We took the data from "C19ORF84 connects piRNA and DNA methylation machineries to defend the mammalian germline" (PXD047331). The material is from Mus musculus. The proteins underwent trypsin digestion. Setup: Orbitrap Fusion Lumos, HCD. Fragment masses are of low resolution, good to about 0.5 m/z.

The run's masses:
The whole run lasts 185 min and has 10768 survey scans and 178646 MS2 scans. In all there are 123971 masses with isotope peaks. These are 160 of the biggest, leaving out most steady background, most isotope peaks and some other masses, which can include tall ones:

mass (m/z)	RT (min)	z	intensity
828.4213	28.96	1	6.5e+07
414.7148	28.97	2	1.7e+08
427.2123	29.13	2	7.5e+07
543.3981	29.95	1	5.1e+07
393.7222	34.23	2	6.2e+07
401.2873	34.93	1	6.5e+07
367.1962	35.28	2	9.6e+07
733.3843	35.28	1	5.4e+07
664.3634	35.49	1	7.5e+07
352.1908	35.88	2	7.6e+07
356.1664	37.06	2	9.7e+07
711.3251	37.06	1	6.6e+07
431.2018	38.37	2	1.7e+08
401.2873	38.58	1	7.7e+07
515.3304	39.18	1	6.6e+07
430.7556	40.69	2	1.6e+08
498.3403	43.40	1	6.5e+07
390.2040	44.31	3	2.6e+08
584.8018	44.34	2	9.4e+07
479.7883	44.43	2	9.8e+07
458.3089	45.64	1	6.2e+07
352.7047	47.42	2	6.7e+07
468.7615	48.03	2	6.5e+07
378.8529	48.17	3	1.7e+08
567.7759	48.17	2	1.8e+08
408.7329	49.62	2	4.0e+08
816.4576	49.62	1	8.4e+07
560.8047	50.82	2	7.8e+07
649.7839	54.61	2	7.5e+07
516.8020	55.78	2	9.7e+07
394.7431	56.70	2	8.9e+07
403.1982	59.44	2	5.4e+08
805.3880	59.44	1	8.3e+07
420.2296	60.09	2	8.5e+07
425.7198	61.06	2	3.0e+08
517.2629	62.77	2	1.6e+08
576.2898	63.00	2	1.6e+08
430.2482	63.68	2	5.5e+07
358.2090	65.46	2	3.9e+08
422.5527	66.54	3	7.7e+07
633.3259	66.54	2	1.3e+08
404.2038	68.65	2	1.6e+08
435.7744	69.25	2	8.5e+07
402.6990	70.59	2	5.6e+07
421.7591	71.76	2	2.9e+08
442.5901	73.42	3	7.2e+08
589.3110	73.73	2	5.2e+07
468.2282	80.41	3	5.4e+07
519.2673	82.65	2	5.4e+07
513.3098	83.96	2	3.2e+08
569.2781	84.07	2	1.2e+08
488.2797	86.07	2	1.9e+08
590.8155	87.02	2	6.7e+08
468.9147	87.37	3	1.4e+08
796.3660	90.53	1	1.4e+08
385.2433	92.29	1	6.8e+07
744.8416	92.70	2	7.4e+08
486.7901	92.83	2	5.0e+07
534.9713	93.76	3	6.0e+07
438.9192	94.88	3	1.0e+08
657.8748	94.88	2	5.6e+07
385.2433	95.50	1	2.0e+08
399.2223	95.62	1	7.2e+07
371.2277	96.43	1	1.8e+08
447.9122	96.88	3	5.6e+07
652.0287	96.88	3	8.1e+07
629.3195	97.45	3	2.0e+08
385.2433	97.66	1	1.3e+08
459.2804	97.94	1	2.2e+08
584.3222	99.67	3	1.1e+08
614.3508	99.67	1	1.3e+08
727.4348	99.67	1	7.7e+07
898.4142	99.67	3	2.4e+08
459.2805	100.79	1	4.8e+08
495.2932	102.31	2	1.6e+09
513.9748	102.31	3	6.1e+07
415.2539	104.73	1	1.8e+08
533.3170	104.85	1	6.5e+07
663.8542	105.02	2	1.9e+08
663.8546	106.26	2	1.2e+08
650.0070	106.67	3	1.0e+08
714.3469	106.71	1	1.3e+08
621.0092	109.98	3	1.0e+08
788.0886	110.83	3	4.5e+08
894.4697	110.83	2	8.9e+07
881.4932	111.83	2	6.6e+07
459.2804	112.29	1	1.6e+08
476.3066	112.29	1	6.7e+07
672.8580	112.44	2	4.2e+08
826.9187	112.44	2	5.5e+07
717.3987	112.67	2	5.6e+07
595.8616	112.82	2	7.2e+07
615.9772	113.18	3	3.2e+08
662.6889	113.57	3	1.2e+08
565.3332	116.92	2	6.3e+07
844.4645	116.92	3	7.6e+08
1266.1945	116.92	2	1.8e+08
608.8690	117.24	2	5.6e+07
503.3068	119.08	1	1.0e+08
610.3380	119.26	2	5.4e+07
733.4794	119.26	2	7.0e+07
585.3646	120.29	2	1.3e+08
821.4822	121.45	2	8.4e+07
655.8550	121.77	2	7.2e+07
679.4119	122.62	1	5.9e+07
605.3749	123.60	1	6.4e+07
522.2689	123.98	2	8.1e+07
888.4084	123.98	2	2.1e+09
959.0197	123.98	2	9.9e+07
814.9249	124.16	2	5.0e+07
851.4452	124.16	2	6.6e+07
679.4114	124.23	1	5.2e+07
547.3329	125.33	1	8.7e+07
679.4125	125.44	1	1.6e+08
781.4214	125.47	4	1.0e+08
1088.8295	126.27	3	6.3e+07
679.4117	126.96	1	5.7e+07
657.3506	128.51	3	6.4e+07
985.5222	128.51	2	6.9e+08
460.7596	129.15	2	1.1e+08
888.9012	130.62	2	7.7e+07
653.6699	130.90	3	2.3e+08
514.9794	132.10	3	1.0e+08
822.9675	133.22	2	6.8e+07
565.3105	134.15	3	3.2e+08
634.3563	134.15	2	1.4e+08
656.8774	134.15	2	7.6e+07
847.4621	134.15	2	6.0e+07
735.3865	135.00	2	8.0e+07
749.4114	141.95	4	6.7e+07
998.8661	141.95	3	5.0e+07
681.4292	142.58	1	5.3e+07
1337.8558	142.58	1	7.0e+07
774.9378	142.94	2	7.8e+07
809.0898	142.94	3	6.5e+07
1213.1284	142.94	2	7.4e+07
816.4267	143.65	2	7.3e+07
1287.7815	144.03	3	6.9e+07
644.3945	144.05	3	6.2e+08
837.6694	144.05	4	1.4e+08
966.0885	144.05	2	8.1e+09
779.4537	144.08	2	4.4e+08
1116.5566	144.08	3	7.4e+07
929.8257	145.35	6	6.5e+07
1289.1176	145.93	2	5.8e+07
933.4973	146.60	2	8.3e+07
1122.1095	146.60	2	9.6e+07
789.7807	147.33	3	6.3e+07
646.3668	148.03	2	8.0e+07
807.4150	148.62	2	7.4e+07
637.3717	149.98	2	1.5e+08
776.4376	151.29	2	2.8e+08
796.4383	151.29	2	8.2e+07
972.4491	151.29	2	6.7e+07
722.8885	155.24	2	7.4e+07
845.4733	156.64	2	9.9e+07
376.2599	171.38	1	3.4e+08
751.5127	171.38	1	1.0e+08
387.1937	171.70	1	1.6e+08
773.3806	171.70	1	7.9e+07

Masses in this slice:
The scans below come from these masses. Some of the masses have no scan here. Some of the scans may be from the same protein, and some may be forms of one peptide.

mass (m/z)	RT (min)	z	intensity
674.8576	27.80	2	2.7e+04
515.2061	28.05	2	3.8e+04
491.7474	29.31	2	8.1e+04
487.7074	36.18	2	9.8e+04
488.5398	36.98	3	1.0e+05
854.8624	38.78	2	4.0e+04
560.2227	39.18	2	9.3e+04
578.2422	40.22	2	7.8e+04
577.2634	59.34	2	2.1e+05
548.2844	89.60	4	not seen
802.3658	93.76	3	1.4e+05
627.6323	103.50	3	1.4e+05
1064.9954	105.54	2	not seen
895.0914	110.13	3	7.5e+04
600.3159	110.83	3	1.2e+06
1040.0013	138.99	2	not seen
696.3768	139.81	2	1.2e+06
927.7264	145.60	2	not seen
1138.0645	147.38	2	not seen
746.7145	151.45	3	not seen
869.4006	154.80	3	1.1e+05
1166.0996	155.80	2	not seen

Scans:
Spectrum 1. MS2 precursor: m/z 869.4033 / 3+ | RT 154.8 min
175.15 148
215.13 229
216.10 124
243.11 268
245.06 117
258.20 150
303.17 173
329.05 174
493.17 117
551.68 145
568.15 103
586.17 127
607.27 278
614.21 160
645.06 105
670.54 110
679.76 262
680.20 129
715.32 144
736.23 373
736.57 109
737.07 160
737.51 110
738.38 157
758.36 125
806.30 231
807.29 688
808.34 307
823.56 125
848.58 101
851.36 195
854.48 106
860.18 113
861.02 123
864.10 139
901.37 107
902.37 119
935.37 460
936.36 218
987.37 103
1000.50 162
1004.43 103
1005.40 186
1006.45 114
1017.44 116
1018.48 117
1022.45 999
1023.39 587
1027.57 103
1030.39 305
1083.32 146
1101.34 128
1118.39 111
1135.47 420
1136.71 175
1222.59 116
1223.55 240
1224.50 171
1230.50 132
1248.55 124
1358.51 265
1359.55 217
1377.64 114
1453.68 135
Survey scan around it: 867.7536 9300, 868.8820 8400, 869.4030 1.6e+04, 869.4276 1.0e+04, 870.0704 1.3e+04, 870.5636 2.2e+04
Fragment matches:
175.15 → y1
215.13 → a2
243.11 → b2
303.17 → y2
493.17 → y3
568.15 → b5-H2O or y9^2
586.17 → b5
607.27 → y4
679.76 → b12^2
715.32 → b6
736.23 → y5
736.57 → b13^2
758.36 → a7
807.29 → y6
808.34 → y6+i
901.37 → b8
935.37 → y7
936.36 → y7+i
1000.50 → b18^2
1004.43 → y8-H2O
1005.40 → y8-NH3
1006.45 → y8-NH3+i
1022.45 → y8
1023.39 → y8+i
1030.39 → b9
1083.32 → b10-H2O
1101.34 → b10
1135.47 → y9
1248.55 → y10
1358.51 → b12
1359.55 → b12+i
1377.64 → y11
Top hit: ELVDEEADEAQELLSQAENW[Trp->Kynurenin]QR
Estimated probability: 90%
Other candidates: none
Source protein: Laminin subunit alpha-4 (Lama4, P97927)

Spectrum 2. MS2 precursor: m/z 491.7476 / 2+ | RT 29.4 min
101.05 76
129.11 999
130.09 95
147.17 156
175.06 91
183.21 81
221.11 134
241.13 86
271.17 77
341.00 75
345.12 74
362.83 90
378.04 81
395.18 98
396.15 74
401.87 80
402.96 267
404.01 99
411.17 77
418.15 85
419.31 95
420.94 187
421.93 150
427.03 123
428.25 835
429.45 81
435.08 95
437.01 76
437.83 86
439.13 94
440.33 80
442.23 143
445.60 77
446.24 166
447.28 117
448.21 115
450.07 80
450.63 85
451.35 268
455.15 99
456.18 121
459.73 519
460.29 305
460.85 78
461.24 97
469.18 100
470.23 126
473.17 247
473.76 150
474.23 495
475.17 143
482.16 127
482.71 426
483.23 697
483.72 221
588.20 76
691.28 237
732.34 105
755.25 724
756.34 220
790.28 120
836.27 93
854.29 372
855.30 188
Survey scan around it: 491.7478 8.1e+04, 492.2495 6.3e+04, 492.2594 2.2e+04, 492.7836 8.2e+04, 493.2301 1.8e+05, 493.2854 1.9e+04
Fragment matches:
101.05 → a1
129.11 → y1-H2O
147.17 → y1
378.04 → y7^2 or y3-NH3
395.18 → y3
455.15 → b5-H2O
456.18 → b5-NH3
473.17 → b5
483.23 → precursor-H2O^2
588.20 → b6
755.25 → y7
756.34 → y7+i
836.27 → b8
854.29 → y8
855.30 → y8+i
Top hit: KVGTSDM[Oxidation]TK
Estimated probability: 99%
Other candidates: none
Source protein: Cation-independent mannose-6-phosphate receptor (Igf2r, Q07113)

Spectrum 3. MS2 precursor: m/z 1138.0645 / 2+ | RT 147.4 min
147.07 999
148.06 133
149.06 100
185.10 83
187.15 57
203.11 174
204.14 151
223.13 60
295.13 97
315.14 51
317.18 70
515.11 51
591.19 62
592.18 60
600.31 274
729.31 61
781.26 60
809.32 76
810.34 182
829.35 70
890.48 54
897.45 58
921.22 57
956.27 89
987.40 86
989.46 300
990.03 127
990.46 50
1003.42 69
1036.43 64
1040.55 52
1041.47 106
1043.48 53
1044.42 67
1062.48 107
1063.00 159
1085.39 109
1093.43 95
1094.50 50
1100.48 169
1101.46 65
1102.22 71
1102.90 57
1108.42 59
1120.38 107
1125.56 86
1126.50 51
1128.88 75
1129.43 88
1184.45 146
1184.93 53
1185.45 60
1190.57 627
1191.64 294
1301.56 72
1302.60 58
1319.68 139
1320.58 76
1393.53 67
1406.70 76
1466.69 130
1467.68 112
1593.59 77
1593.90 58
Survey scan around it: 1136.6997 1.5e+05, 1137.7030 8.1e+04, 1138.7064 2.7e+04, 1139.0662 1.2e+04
Fragment matches:
147.07 → y1
185.10 → b2-NH3
187.15 → y2-NH3
315.14 → b3
317.18 → y3
591.19 → b5-H2O
600.31 → y5
781.26 → a7
809.32 → b7
810.34 → y7
956.27 → b8
1036.43 → y9
1085.39 → b9
1093.43 → y10
1190.57 → y11
1191.64 → y11+i
1301.56 → y12-H2O
1319.68 → y12
1320.58 → y12+i
1466.69 → y13
1467.68 → y13+i
Top hit: SNLM[Oxidation]M[Oxidation]SLFEPGPEPLPWLGK
Estimated probability: 99%
Other candidates: none
Source protein: Integrator complex subunit 14 (Ints14, Q8R3P6)

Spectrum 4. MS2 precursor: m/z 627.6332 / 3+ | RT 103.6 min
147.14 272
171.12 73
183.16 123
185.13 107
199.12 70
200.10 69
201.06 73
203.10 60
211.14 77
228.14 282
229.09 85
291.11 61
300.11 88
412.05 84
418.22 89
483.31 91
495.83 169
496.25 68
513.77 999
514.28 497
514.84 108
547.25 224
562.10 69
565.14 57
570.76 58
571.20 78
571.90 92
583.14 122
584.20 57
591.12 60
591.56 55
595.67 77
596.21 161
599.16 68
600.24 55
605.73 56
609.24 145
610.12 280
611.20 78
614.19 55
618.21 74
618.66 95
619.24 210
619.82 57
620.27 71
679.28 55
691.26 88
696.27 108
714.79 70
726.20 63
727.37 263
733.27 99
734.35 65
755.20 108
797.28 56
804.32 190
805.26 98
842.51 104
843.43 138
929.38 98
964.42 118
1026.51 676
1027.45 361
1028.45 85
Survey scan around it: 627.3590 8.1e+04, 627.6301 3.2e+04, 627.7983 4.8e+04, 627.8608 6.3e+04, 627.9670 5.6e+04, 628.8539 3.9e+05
Fragment matches:
418.22 → y4
547.25 → y5
596.21 → y11^2
609.24 → b12-H2O^2
618.66 → b12^2
691.26 → b7
733.27 → y7
804.32 → b8 or y8
964.42 → y9
Top hit: GVDSQGM[Oxidation]LLC[Carbamidomethyl]ASVEGVSR
Estimated probability: 90%
Other candidates: none
Source protein: Tyrosine--tRNA ligase, cytoplasmic (Yars1, Q91WQ3)

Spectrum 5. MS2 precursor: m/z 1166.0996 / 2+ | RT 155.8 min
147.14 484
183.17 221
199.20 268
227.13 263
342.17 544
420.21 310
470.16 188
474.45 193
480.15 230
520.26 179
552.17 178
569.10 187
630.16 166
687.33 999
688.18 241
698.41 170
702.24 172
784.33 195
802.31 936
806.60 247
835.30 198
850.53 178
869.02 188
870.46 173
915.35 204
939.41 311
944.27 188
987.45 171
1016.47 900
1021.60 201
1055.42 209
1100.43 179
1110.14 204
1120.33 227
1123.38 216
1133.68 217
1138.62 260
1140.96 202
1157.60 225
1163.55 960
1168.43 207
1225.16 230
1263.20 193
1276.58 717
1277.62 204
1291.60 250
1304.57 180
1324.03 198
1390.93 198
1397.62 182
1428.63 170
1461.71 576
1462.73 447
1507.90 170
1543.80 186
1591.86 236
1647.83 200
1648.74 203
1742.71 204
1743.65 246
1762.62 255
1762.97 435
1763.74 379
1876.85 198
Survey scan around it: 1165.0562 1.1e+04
Fragment matches:
147.14 → y1
199.20 → a2
227.13 → b2
342.17 → b3
420.21 → y3
552.17 → b5-NH3
687.33 → y6
688.18 → y6+i
784.33 → y7-H2O
802.31 → y7
870.46 → b8
915.35 → y8
939.41 → y17^2
1016.47 → y9
1055.42 → b10
1163.55 → y10
1168.43 → b11
1276.58 → y11
1277.62 → y11+i
1461.71 → y13
1462.73 → y13+i
1647.83 → y15
1648.74 → y15+i
1762.97 → y16
1876.85 → y17
Top hit: LIDLNN[Deamidated]GEGQIFTIDGPLC[Carbamidomethyl]LK
Estimated probability: 80%
Other candidates: LIDLNNGEGQ[Deamidated]IFTIDGPLC[Carbamidomethyl]LK 5%; other 15%
Too few site-determining ions to place the modification firmly.
Source protein: Integrator complex subunit 14 (Ints14, Q8R3P6)

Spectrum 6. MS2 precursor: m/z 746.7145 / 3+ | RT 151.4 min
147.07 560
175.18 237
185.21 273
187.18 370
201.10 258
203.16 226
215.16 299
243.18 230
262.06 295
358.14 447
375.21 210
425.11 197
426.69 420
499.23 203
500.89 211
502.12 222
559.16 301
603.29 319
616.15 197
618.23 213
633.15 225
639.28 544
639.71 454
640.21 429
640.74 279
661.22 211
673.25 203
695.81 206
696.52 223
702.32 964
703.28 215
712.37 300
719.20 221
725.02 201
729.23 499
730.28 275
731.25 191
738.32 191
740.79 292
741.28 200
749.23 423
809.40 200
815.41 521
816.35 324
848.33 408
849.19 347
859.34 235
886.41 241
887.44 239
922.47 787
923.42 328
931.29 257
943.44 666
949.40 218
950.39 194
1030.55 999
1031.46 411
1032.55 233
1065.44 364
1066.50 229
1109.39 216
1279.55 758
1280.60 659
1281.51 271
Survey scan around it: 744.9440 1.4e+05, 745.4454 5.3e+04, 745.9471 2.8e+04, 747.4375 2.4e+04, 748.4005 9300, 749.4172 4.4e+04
Fragment matches:
175.18 → y1
262.06 → y2
358.14 → y3-NH3
375.21 → y3 or b6^2
425.11 → b7^2
499.23 → b4
603.29 → y5
639.28 → b11-H2O^2
695.81 → y13^2
702.32 → y6
703.28 → y6+i
712.37 → b13^2
740.79 → precursor-H2O^3
749.23 → b6
809.40 → b15-H2O^2
815.41 → y7
816.35 → y7+i
848.33 → b7
886.41 → y8
931.29 → b8-H2O
943.44 → y9
949.40 → b8
1030.55 → y10
1031.46 → y10+i
1109.39 → b9
Top hit: VHFDSYVTC[Carbamidomethyl]VSGAIVDLISR
Estimated probability: 99%
Other candidates: none
Source protein: F-box only protein 33 (Fbxo33, Q8VE08)

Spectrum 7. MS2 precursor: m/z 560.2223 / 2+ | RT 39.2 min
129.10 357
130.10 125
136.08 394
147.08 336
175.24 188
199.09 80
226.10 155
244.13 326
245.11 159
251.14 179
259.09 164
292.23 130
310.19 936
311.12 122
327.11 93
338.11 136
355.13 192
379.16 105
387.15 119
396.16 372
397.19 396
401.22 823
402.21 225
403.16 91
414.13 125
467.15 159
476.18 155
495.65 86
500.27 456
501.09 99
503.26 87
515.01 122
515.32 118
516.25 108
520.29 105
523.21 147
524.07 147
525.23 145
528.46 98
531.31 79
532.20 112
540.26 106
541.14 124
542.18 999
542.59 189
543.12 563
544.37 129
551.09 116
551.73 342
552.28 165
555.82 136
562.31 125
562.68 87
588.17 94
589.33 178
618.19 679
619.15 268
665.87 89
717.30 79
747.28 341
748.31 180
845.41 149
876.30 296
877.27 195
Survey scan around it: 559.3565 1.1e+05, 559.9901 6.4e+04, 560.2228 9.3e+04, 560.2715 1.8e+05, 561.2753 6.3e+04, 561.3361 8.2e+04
Fragment matches:
175.24 → y1
226.10 → b2-H2O
244.13 → b2
355.13 → b3-H2O
401.22 → y3
402.21 → y3+i
495.65 → y8^2
531.31 → a5
541.14 → b5-H2O
542.18 → b5-NH3
551.09 → precursor-H2O^2
618.19 → y5
619.15 → y5+i
747.28 → y6
748.31 → y6+i
876.30 → y7
877.27 → y7+i
Top hit: ENEEGC[Carbamidomethyl]PER
Estimated probability: 99%
Other candidates: none
Source protein: 17S U2 SnRNP complex component HTATSF1 (Htatsf1, Q8BGC0)

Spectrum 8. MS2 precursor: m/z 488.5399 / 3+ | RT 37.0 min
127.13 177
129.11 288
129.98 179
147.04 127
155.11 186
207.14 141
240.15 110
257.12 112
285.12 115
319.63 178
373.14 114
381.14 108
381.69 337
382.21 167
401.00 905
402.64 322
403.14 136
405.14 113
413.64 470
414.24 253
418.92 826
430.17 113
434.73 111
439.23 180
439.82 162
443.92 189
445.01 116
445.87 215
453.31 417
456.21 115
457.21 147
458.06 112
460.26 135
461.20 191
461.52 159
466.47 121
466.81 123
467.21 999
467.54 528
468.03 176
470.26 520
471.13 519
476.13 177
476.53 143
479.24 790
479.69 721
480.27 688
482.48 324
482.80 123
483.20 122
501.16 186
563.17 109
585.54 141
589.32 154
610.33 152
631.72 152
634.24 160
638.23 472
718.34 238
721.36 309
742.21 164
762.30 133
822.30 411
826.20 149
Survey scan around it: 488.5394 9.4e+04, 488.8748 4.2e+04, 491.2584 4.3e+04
Fragment matches:
129.11 → y1-H2O
147.04 → y1
257.12 → a2
285.12 → b2
319.63 → b5^2
413.64 → y7^2
501.16 → b4
638.23 → b5
822.30 → b7
826.20 → y7
Top hit: HFSEHPSM[Oxidation]SNM[Oxidation]K
Estimated probability: 99%
Other candidates: none
Source protein: 17S U2 SnRNP complex component HTATSF1 (Htatsf1, Q8BGC0)

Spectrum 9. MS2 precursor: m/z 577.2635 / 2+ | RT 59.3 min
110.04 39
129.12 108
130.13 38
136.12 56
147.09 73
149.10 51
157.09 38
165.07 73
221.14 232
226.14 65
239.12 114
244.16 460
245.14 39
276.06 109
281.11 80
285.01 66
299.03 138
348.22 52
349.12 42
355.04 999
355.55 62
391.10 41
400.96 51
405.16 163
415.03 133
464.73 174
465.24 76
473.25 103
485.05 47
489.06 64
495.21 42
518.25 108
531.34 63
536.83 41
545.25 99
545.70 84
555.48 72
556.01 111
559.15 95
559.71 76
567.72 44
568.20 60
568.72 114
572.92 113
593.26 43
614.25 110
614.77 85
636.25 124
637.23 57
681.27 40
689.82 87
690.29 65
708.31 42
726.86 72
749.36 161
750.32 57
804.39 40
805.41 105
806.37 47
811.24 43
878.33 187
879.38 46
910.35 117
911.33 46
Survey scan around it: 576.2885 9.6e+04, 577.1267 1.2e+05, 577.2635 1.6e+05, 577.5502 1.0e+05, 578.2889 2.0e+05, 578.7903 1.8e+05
Fragment matches:
129.12 → y1-H2O
136.12 → immonium Y
147.09 → y1
226.14 → y2-H2O
244.16 → y2
276.06 → b2
405.16 → b3
473.25 → y5
518.25 → b4
568.20 → precursor-H2O^2
636.25 → y6
637.23 → y6+i
681.27 → b5
749.36 → y7
750.32 → y7+i
878.33 → y8
879.38 → y8+i
910.35 → b8
911.33 → b8+i
Top hit: M[Oxidation]QELYGGDPK
Estimated probability: 99%
Other candidates: none
Source protein: 17S U2 SnRNP complex component HTATSF1 (Htatsf1, Q8BGC0)

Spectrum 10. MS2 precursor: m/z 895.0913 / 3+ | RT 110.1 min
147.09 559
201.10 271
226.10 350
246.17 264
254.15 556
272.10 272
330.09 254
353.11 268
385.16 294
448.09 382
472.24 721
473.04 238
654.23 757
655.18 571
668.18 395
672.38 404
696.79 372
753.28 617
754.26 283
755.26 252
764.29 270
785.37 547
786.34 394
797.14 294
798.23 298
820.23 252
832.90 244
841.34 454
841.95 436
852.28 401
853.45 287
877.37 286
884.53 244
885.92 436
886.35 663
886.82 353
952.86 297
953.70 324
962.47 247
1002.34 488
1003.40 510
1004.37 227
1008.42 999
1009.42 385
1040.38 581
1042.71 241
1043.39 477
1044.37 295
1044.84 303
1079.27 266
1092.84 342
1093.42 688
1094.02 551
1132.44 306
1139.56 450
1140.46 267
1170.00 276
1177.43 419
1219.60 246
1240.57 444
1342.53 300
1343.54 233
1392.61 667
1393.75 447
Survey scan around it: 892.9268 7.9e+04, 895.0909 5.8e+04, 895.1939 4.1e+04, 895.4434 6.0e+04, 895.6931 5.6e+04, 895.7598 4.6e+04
Fragment matches:
147.09 → y1
201.10 → b2
246.17 → y2
272.10 → b3
385.16 → b4
472.24 → y4 or b5
672.38 → y6 or b7
785.37 → y7
852.28 → y15^2
884.53 → y8
1219.60 → b23^2
Top hit: AEALSSLHGDDQDSEDEVLTVPEVK
Estimated probability: 90%
Other candidates: none
Source protein: Cation-independent mannose-6-phosphate receptor (Igf2r, Q07113)

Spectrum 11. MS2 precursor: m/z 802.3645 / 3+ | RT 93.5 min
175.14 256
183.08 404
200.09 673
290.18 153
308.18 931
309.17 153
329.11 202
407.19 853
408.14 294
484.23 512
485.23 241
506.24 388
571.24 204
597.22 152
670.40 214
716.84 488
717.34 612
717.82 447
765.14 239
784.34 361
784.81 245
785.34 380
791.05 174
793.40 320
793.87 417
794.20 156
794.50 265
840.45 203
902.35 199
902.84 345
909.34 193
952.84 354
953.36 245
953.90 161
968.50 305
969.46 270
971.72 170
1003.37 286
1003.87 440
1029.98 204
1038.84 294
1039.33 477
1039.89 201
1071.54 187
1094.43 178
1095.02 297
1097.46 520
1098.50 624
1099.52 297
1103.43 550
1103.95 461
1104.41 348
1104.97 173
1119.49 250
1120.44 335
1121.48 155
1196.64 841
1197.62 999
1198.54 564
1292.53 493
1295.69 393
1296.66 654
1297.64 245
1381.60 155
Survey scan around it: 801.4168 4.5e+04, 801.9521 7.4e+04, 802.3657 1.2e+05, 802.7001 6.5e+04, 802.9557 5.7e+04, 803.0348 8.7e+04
Fragment matches:
200.09 → b2
329.11 → b3
765.14 → y12^2
902.84 → y15^2
909.34 → y7
952.84 → y16^2
1003.87 → y17^2
1029.98 → y18-H2O^2
1039.33 → y18^2
1103.43 → y19^2
1381.60 → y11
Top hit: AQEATTGM[Oxidation]AFEETIDENKFEK
Estimated probability: 90%
Other candidates: none
Source protein: 17S U2 SnRNP complex component HTATSF1 (Htatsf1, Q8BGC0)

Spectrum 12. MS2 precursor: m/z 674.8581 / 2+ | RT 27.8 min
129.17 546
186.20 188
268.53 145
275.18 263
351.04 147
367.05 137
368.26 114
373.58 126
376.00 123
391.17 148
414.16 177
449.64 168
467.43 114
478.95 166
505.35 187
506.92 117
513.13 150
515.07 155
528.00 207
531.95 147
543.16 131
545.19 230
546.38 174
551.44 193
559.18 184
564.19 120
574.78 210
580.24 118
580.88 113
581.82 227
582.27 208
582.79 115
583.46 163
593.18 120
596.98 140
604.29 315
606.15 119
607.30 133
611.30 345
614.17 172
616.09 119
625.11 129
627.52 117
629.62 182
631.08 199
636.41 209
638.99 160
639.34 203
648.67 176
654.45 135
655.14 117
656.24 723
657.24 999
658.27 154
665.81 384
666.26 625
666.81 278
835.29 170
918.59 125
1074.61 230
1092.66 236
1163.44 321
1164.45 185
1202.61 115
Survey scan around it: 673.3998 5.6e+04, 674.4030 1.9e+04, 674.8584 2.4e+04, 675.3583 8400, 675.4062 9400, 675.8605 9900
Fragment matches:
129.17 → y1-H2O
186.20 → b2
275.18 → y2
505.35 → y4
666.26 → precursor-H2O^2
1074.61 → b10 or y9-H2O
1092.66 → y9
1202.61 → b11
Top hit: GKAEQTQTTEKK
Estimated probability: 98%
Other candidates: none
Source protein: Laminin subunit alpha-4 (Lama4, P97927)

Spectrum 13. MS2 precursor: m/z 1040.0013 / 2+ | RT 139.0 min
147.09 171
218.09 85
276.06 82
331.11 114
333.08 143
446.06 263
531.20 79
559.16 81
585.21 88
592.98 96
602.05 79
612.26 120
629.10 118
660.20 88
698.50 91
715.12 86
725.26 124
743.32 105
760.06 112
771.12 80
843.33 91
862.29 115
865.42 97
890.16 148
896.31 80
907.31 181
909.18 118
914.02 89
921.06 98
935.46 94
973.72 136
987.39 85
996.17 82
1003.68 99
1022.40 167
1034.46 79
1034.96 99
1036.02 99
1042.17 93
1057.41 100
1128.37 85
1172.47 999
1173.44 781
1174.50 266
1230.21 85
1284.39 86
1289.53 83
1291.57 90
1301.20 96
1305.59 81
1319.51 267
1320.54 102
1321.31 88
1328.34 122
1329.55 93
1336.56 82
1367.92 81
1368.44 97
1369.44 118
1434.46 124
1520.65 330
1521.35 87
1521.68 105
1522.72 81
Fragment matches:
147.09 → y1
218.09 → y2
331.11 → y3 or b3
446.06 → b4
531.20 → a5
559.16 → b5
602.05 → y5-NH3
660.20 → y11^2
743.32 → b7-NH3
907.31 → b8
987.39 → b9-NH3
1057.41 → y9-H2O
1172.47 → y10
1173.44 → y10+i
1319.51 → y11
1320.54 → y11+i
1520.65 → y13
Top hit: LGC[Carbamidomethyl]DISNFPDLDLQC[Carbamidomethyl]IAK
Estimated probability: 90%
Other candidates: none
Source protein: Peroxisomal ATPase PEX1 (Pex1, Q5BL07)

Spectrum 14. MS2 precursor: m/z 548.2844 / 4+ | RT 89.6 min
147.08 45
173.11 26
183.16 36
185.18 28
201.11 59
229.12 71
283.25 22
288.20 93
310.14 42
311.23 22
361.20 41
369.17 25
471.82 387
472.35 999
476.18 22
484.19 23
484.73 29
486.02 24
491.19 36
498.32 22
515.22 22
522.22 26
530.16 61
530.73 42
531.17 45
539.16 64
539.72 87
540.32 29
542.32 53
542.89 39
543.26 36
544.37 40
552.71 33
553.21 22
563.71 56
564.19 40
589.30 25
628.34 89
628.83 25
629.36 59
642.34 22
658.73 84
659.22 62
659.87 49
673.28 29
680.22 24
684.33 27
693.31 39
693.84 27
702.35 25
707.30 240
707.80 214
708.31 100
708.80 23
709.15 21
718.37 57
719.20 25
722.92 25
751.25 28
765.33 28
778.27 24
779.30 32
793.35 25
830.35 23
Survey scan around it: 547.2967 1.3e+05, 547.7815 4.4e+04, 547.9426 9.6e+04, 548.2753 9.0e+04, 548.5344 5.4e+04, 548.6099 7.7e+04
Fragment matches: nothing assigned
Top hit: unidentified

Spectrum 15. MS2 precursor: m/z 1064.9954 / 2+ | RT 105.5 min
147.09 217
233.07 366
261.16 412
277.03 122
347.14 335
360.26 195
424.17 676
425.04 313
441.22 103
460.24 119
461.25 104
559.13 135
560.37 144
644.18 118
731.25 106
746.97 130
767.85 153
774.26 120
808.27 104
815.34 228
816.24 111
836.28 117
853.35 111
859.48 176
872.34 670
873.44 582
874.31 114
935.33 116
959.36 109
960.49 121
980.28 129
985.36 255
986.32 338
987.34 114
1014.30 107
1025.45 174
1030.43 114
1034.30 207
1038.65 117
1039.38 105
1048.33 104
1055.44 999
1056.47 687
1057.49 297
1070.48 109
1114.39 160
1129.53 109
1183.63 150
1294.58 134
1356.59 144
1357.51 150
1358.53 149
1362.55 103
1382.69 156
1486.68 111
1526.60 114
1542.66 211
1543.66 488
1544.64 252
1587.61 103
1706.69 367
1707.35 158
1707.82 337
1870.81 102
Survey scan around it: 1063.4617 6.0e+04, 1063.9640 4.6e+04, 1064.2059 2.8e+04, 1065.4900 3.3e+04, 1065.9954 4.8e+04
Fragment matches:
147.09 → y1
233.07 → a2
261.16 → b2
347.14 → y3
424.17 → b3
460.24 → y4
559.13 → a4
644.18 → b5
815.34 → y7
816.24 → y7+i
853.35 → y15^2
872.34 → y8
935.33 → y16^2
985.36 → y9
1114.39 → y10
1356.59 → y12
1357.51 → y12+i
1542.66 → y14
Top hit: M[Oxidation]LYYGENQELGPEEIAEK
Estimated probability: 99%
Other candidates: none
Source protein: Laminin subunit alpha-4 (Lama4, P97927)

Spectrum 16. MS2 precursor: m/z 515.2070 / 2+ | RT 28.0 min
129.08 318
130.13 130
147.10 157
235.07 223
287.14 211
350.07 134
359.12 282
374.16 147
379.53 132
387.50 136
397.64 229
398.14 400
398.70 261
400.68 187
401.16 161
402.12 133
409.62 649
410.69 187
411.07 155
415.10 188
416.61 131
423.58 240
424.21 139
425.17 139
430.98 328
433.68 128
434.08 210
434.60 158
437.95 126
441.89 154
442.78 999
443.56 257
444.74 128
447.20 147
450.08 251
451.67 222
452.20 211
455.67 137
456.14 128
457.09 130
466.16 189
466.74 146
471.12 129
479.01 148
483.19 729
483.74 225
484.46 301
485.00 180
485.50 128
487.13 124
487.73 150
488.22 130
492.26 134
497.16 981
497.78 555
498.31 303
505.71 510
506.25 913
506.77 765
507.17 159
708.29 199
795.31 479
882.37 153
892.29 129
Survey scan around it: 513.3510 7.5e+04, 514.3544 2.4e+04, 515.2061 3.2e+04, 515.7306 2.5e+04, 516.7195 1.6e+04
Fragment matches:
129.08 → y1-H2O
147.10 → y1
235.07 → b2
398.14 → y7^2
441.89 → y8^2
492.26 → y4
506.25 → precursor-H2O^2
708.29 → y6
795.31 → y7
882.37 → y8
Top hit: M[Oxidation]SSSEEESK
Estimated probability: 99%
Other candidates: none
Source protein: Tyrosine--tRNA ligase, cytoplasmic (Yars1, Q91WQ3)

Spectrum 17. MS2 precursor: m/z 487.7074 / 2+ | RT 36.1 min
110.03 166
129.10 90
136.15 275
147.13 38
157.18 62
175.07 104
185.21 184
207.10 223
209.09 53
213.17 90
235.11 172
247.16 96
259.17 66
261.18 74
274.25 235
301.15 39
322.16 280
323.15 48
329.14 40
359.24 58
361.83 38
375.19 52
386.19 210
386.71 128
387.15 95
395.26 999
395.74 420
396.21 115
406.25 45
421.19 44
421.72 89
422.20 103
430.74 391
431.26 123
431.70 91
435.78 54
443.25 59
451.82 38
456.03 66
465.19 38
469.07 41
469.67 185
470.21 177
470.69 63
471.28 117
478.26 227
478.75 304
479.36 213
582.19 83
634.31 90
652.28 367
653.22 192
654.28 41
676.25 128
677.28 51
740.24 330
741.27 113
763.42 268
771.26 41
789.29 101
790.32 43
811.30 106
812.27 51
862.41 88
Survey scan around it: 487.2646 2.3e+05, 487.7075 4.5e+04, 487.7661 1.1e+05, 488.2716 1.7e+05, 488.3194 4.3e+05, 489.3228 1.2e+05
Fragment matches:
129.10 → y1-H2O
147.13 → y1
207.10 → a2
235.11 → b2
322.16 → b3
375.19 → b4-H2O
406.25 → y7^2
422.20 → y3
478.75 → precursor-H2O^2
582.19 → y4
740.24 → y6
741.27 → y6+i
811.30 → y7
812.27 → y7+i
Top hit: YASAC[Carbamidomethyl]QM[Oxidation]K
Estimated probability: 99%
Other candidates: none
Source protein: Cation-independent mannose-6-phosphate receptor (Igf2r, Q07113)

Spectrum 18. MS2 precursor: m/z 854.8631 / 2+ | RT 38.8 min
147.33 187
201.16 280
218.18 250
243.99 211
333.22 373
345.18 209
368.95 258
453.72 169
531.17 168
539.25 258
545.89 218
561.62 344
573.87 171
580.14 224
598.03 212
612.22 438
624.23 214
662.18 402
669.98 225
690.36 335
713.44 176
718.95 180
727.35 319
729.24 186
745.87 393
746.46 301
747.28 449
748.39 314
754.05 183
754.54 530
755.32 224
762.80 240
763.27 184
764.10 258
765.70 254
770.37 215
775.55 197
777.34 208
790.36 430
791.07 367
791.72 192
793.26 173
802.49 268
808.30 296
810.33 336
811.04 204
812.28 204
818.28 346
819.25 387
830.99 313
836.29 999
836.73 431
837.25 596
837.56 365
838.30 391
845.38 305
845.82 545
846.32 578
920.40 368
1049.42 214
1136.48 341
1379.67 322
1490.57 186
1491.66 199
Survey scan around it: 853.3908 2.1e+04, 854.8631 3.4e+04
Fragment matches:
201.16 → b2 or y2-NH3
218.18 → y2
333.22 → y3
624.23 → y12-H2O^2
690.36 → y14^2
746.46 → b15^2
748.39 → y7
819.25 → y16^2
845.82 → precursor-H2O^2
920.40 → y9
1049.42 → y10
1136.48 → y11
1379.67 → y14
1490.57 → y15-H2O
1491.66 → b15
Top hit: AEEGGESEGDASEKDAK
Estimated probability: 99%
Other candidates: none
Source protein: 17S U2 SnRNP complex component HTATSF1 (Htatsf1, Q8BGC0)

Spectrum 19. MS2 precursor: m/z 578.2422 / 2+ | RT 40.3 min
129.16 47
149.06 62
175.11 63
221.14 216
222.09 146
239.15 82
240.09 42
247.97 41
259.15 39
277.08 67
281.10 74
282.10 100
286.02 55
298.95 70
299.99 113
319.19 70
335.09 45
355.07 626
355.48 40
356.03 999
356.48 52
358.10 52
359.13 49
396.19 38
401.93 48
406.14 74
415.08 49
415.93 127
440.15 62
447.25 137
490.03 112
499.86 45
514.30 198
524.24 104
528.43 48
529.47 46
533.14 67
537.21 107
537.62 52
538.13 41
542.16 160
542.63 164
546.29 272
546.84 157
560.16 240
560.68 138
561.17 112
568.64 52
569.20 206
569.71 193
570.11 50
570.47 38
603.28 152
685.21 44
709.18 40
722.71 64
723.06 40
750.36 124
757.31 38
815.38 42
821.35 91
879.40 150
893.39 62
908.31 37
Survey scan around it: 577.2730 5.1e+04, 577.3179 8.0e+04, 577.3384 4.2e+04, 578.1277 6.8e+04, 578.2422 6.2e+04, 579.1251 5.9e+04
Fragment matches:
175.11 → y1
259.15 → b2-H2O
277.08 → b2
319.19 → y3
406.14 → b3
447.25 → y4
546.29 → y5
569.20 → precursor-H2O^2
603.28 → y6
709.18 → b6
750.36 → y7
879.40 → y8
Top hit: M[Oxidation]EEM[Oxidation]GVQSGR
Estimated probability: 99%
Other candidates: none
Source protein: Protein CASC3 (Casc3, Q8K3W3)

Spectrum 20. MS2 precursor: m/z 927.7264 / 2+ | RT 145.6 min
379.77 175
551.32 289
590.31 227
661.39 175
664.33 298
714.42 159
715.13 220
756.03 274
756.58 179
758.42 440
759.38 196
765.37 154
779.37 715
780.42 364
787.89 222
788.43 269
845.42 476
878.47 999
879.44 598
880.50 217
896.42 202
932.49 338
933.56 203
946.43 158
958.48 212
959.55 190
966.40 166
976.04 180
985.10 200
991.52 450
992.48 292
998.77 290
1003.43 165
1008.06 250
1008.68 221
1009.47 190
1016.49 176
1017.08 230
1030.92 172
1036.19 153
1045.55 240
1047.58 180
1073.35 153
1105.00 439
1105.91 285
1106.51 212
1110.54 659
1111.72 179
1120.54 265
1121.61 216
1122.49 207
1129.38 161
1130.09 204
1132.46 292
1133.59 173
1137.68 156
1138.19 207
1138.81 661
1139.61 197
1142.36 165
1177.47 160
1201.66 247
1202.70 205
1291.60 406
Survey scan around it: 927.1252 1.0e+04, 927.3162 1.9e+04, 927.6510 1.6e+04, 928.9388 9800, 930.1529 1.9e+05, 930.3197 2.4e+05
Fragment matches: nothing assigned
Top hit: no reliable match

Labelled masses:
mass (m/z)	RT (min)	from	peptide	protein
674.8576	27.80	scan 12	GKAEQTQTTEKK	Lama4
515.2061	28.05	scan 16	M[Oxidation]SSSEEESK	Yars1
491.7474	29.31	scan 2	KVGTSDM[Oxidation]TK	Igf2r
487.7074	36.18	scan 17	YASAC[Carbamidomethyl]QM[Oxidation]K	Igf2r
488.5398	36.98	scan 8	HFSEHPSM[Oxidation]SNM[Oxidation]K	Htatsf1
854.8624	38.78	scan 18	AEEGGESEGDASEKDAK	Htatsf1
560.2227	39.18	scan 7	ENEEGC[Carbamidomethyl]PER	Htatsf1
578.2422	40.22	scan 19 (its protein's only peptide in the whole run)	M[Oxidation]EEM[Oxidation]GVQSGR	Casc3 (rests on one peptide)
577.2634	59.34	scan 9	M[Oxidation]QELYGGDPK	Htatsf1
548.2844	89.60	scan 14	unknown	-
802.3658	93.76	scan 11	AQEATTGM[Oxidation]AFEETIDENKFEK	Htatsf1
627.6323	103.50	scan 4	GVDSQGM[Oxidation]LLC[Carbamidomethyl]ASVEGVSR	Yars1
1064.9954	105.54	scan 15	M[Oxidation]LYYGENQELGPEEIAEK	Lama4
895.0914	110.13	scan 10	AEALSSLHGDDQDSEDEVLTVPEVK	Igf2r
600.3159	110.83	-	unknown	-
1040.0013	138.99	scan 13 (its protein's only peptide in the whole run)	LGC[Carbamidomethyl]DISNFPDLDLQC[Carbamidomethyl]IAK	Pex1 (rests on one peptide)
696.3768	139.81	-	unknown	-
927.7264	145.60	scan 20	unknown	-
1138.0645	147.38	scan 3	SNLM[Oxidation]M[Oxidation]SLFEPGPEPLPWLGK	Ints14
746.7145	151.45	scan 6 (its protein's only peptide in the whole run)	VHFDSYVTC[Carbamidomethyl]VSGAIVDLISR	Fbxo33 (rests on one peptide)
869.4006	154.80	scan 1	ELVDEEADEAQELLSQAENW[Trp->Kynurenin]QR	Lama4
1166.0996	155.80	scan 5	LIDLNN[Deamidated]GEGQIFTIDGPLC[Carbamidomethyl]LK (site uncertain)	Ints14

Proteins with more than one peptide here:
- Scans 1, 12 and 15: 3 peptides of Laminin subunit alpha-4 (Lama4, P97927). These scans cover residues 395-412, 434-455 and 1336-1347 of its 1816 residues.
- Scans 2, 10 and 17: 3 peptides of Cation-independent mannose-6-phosphate receptor (Igf2r, Q07113). These scans cover residues 819-826, 2199-2207 and 2388-2412 of its 2483 residues.
- Scans 3 and 5: 2 peptides of Integrator complex subunit 14 (Ints14, Q8R3P6). These scans cover residues 175-195 and 346-365 of its 515 residues.
- Scans 4 and 16: 2 peptides of Tyrosine--tRNA ligase, cytoplasmic (Yars1, Q91WQ3). These scans cover residues 223-231 and 433-450 of its 528 residues.
- Scans 7, 8, 9, 11 and 18: 5 peptides of 17S U2 SnRNP complex component HTATSF1 (Htatsf1, Q8BGC0). These scans cover residues 18-27, 402-451 and 472-480 of its 757 residues.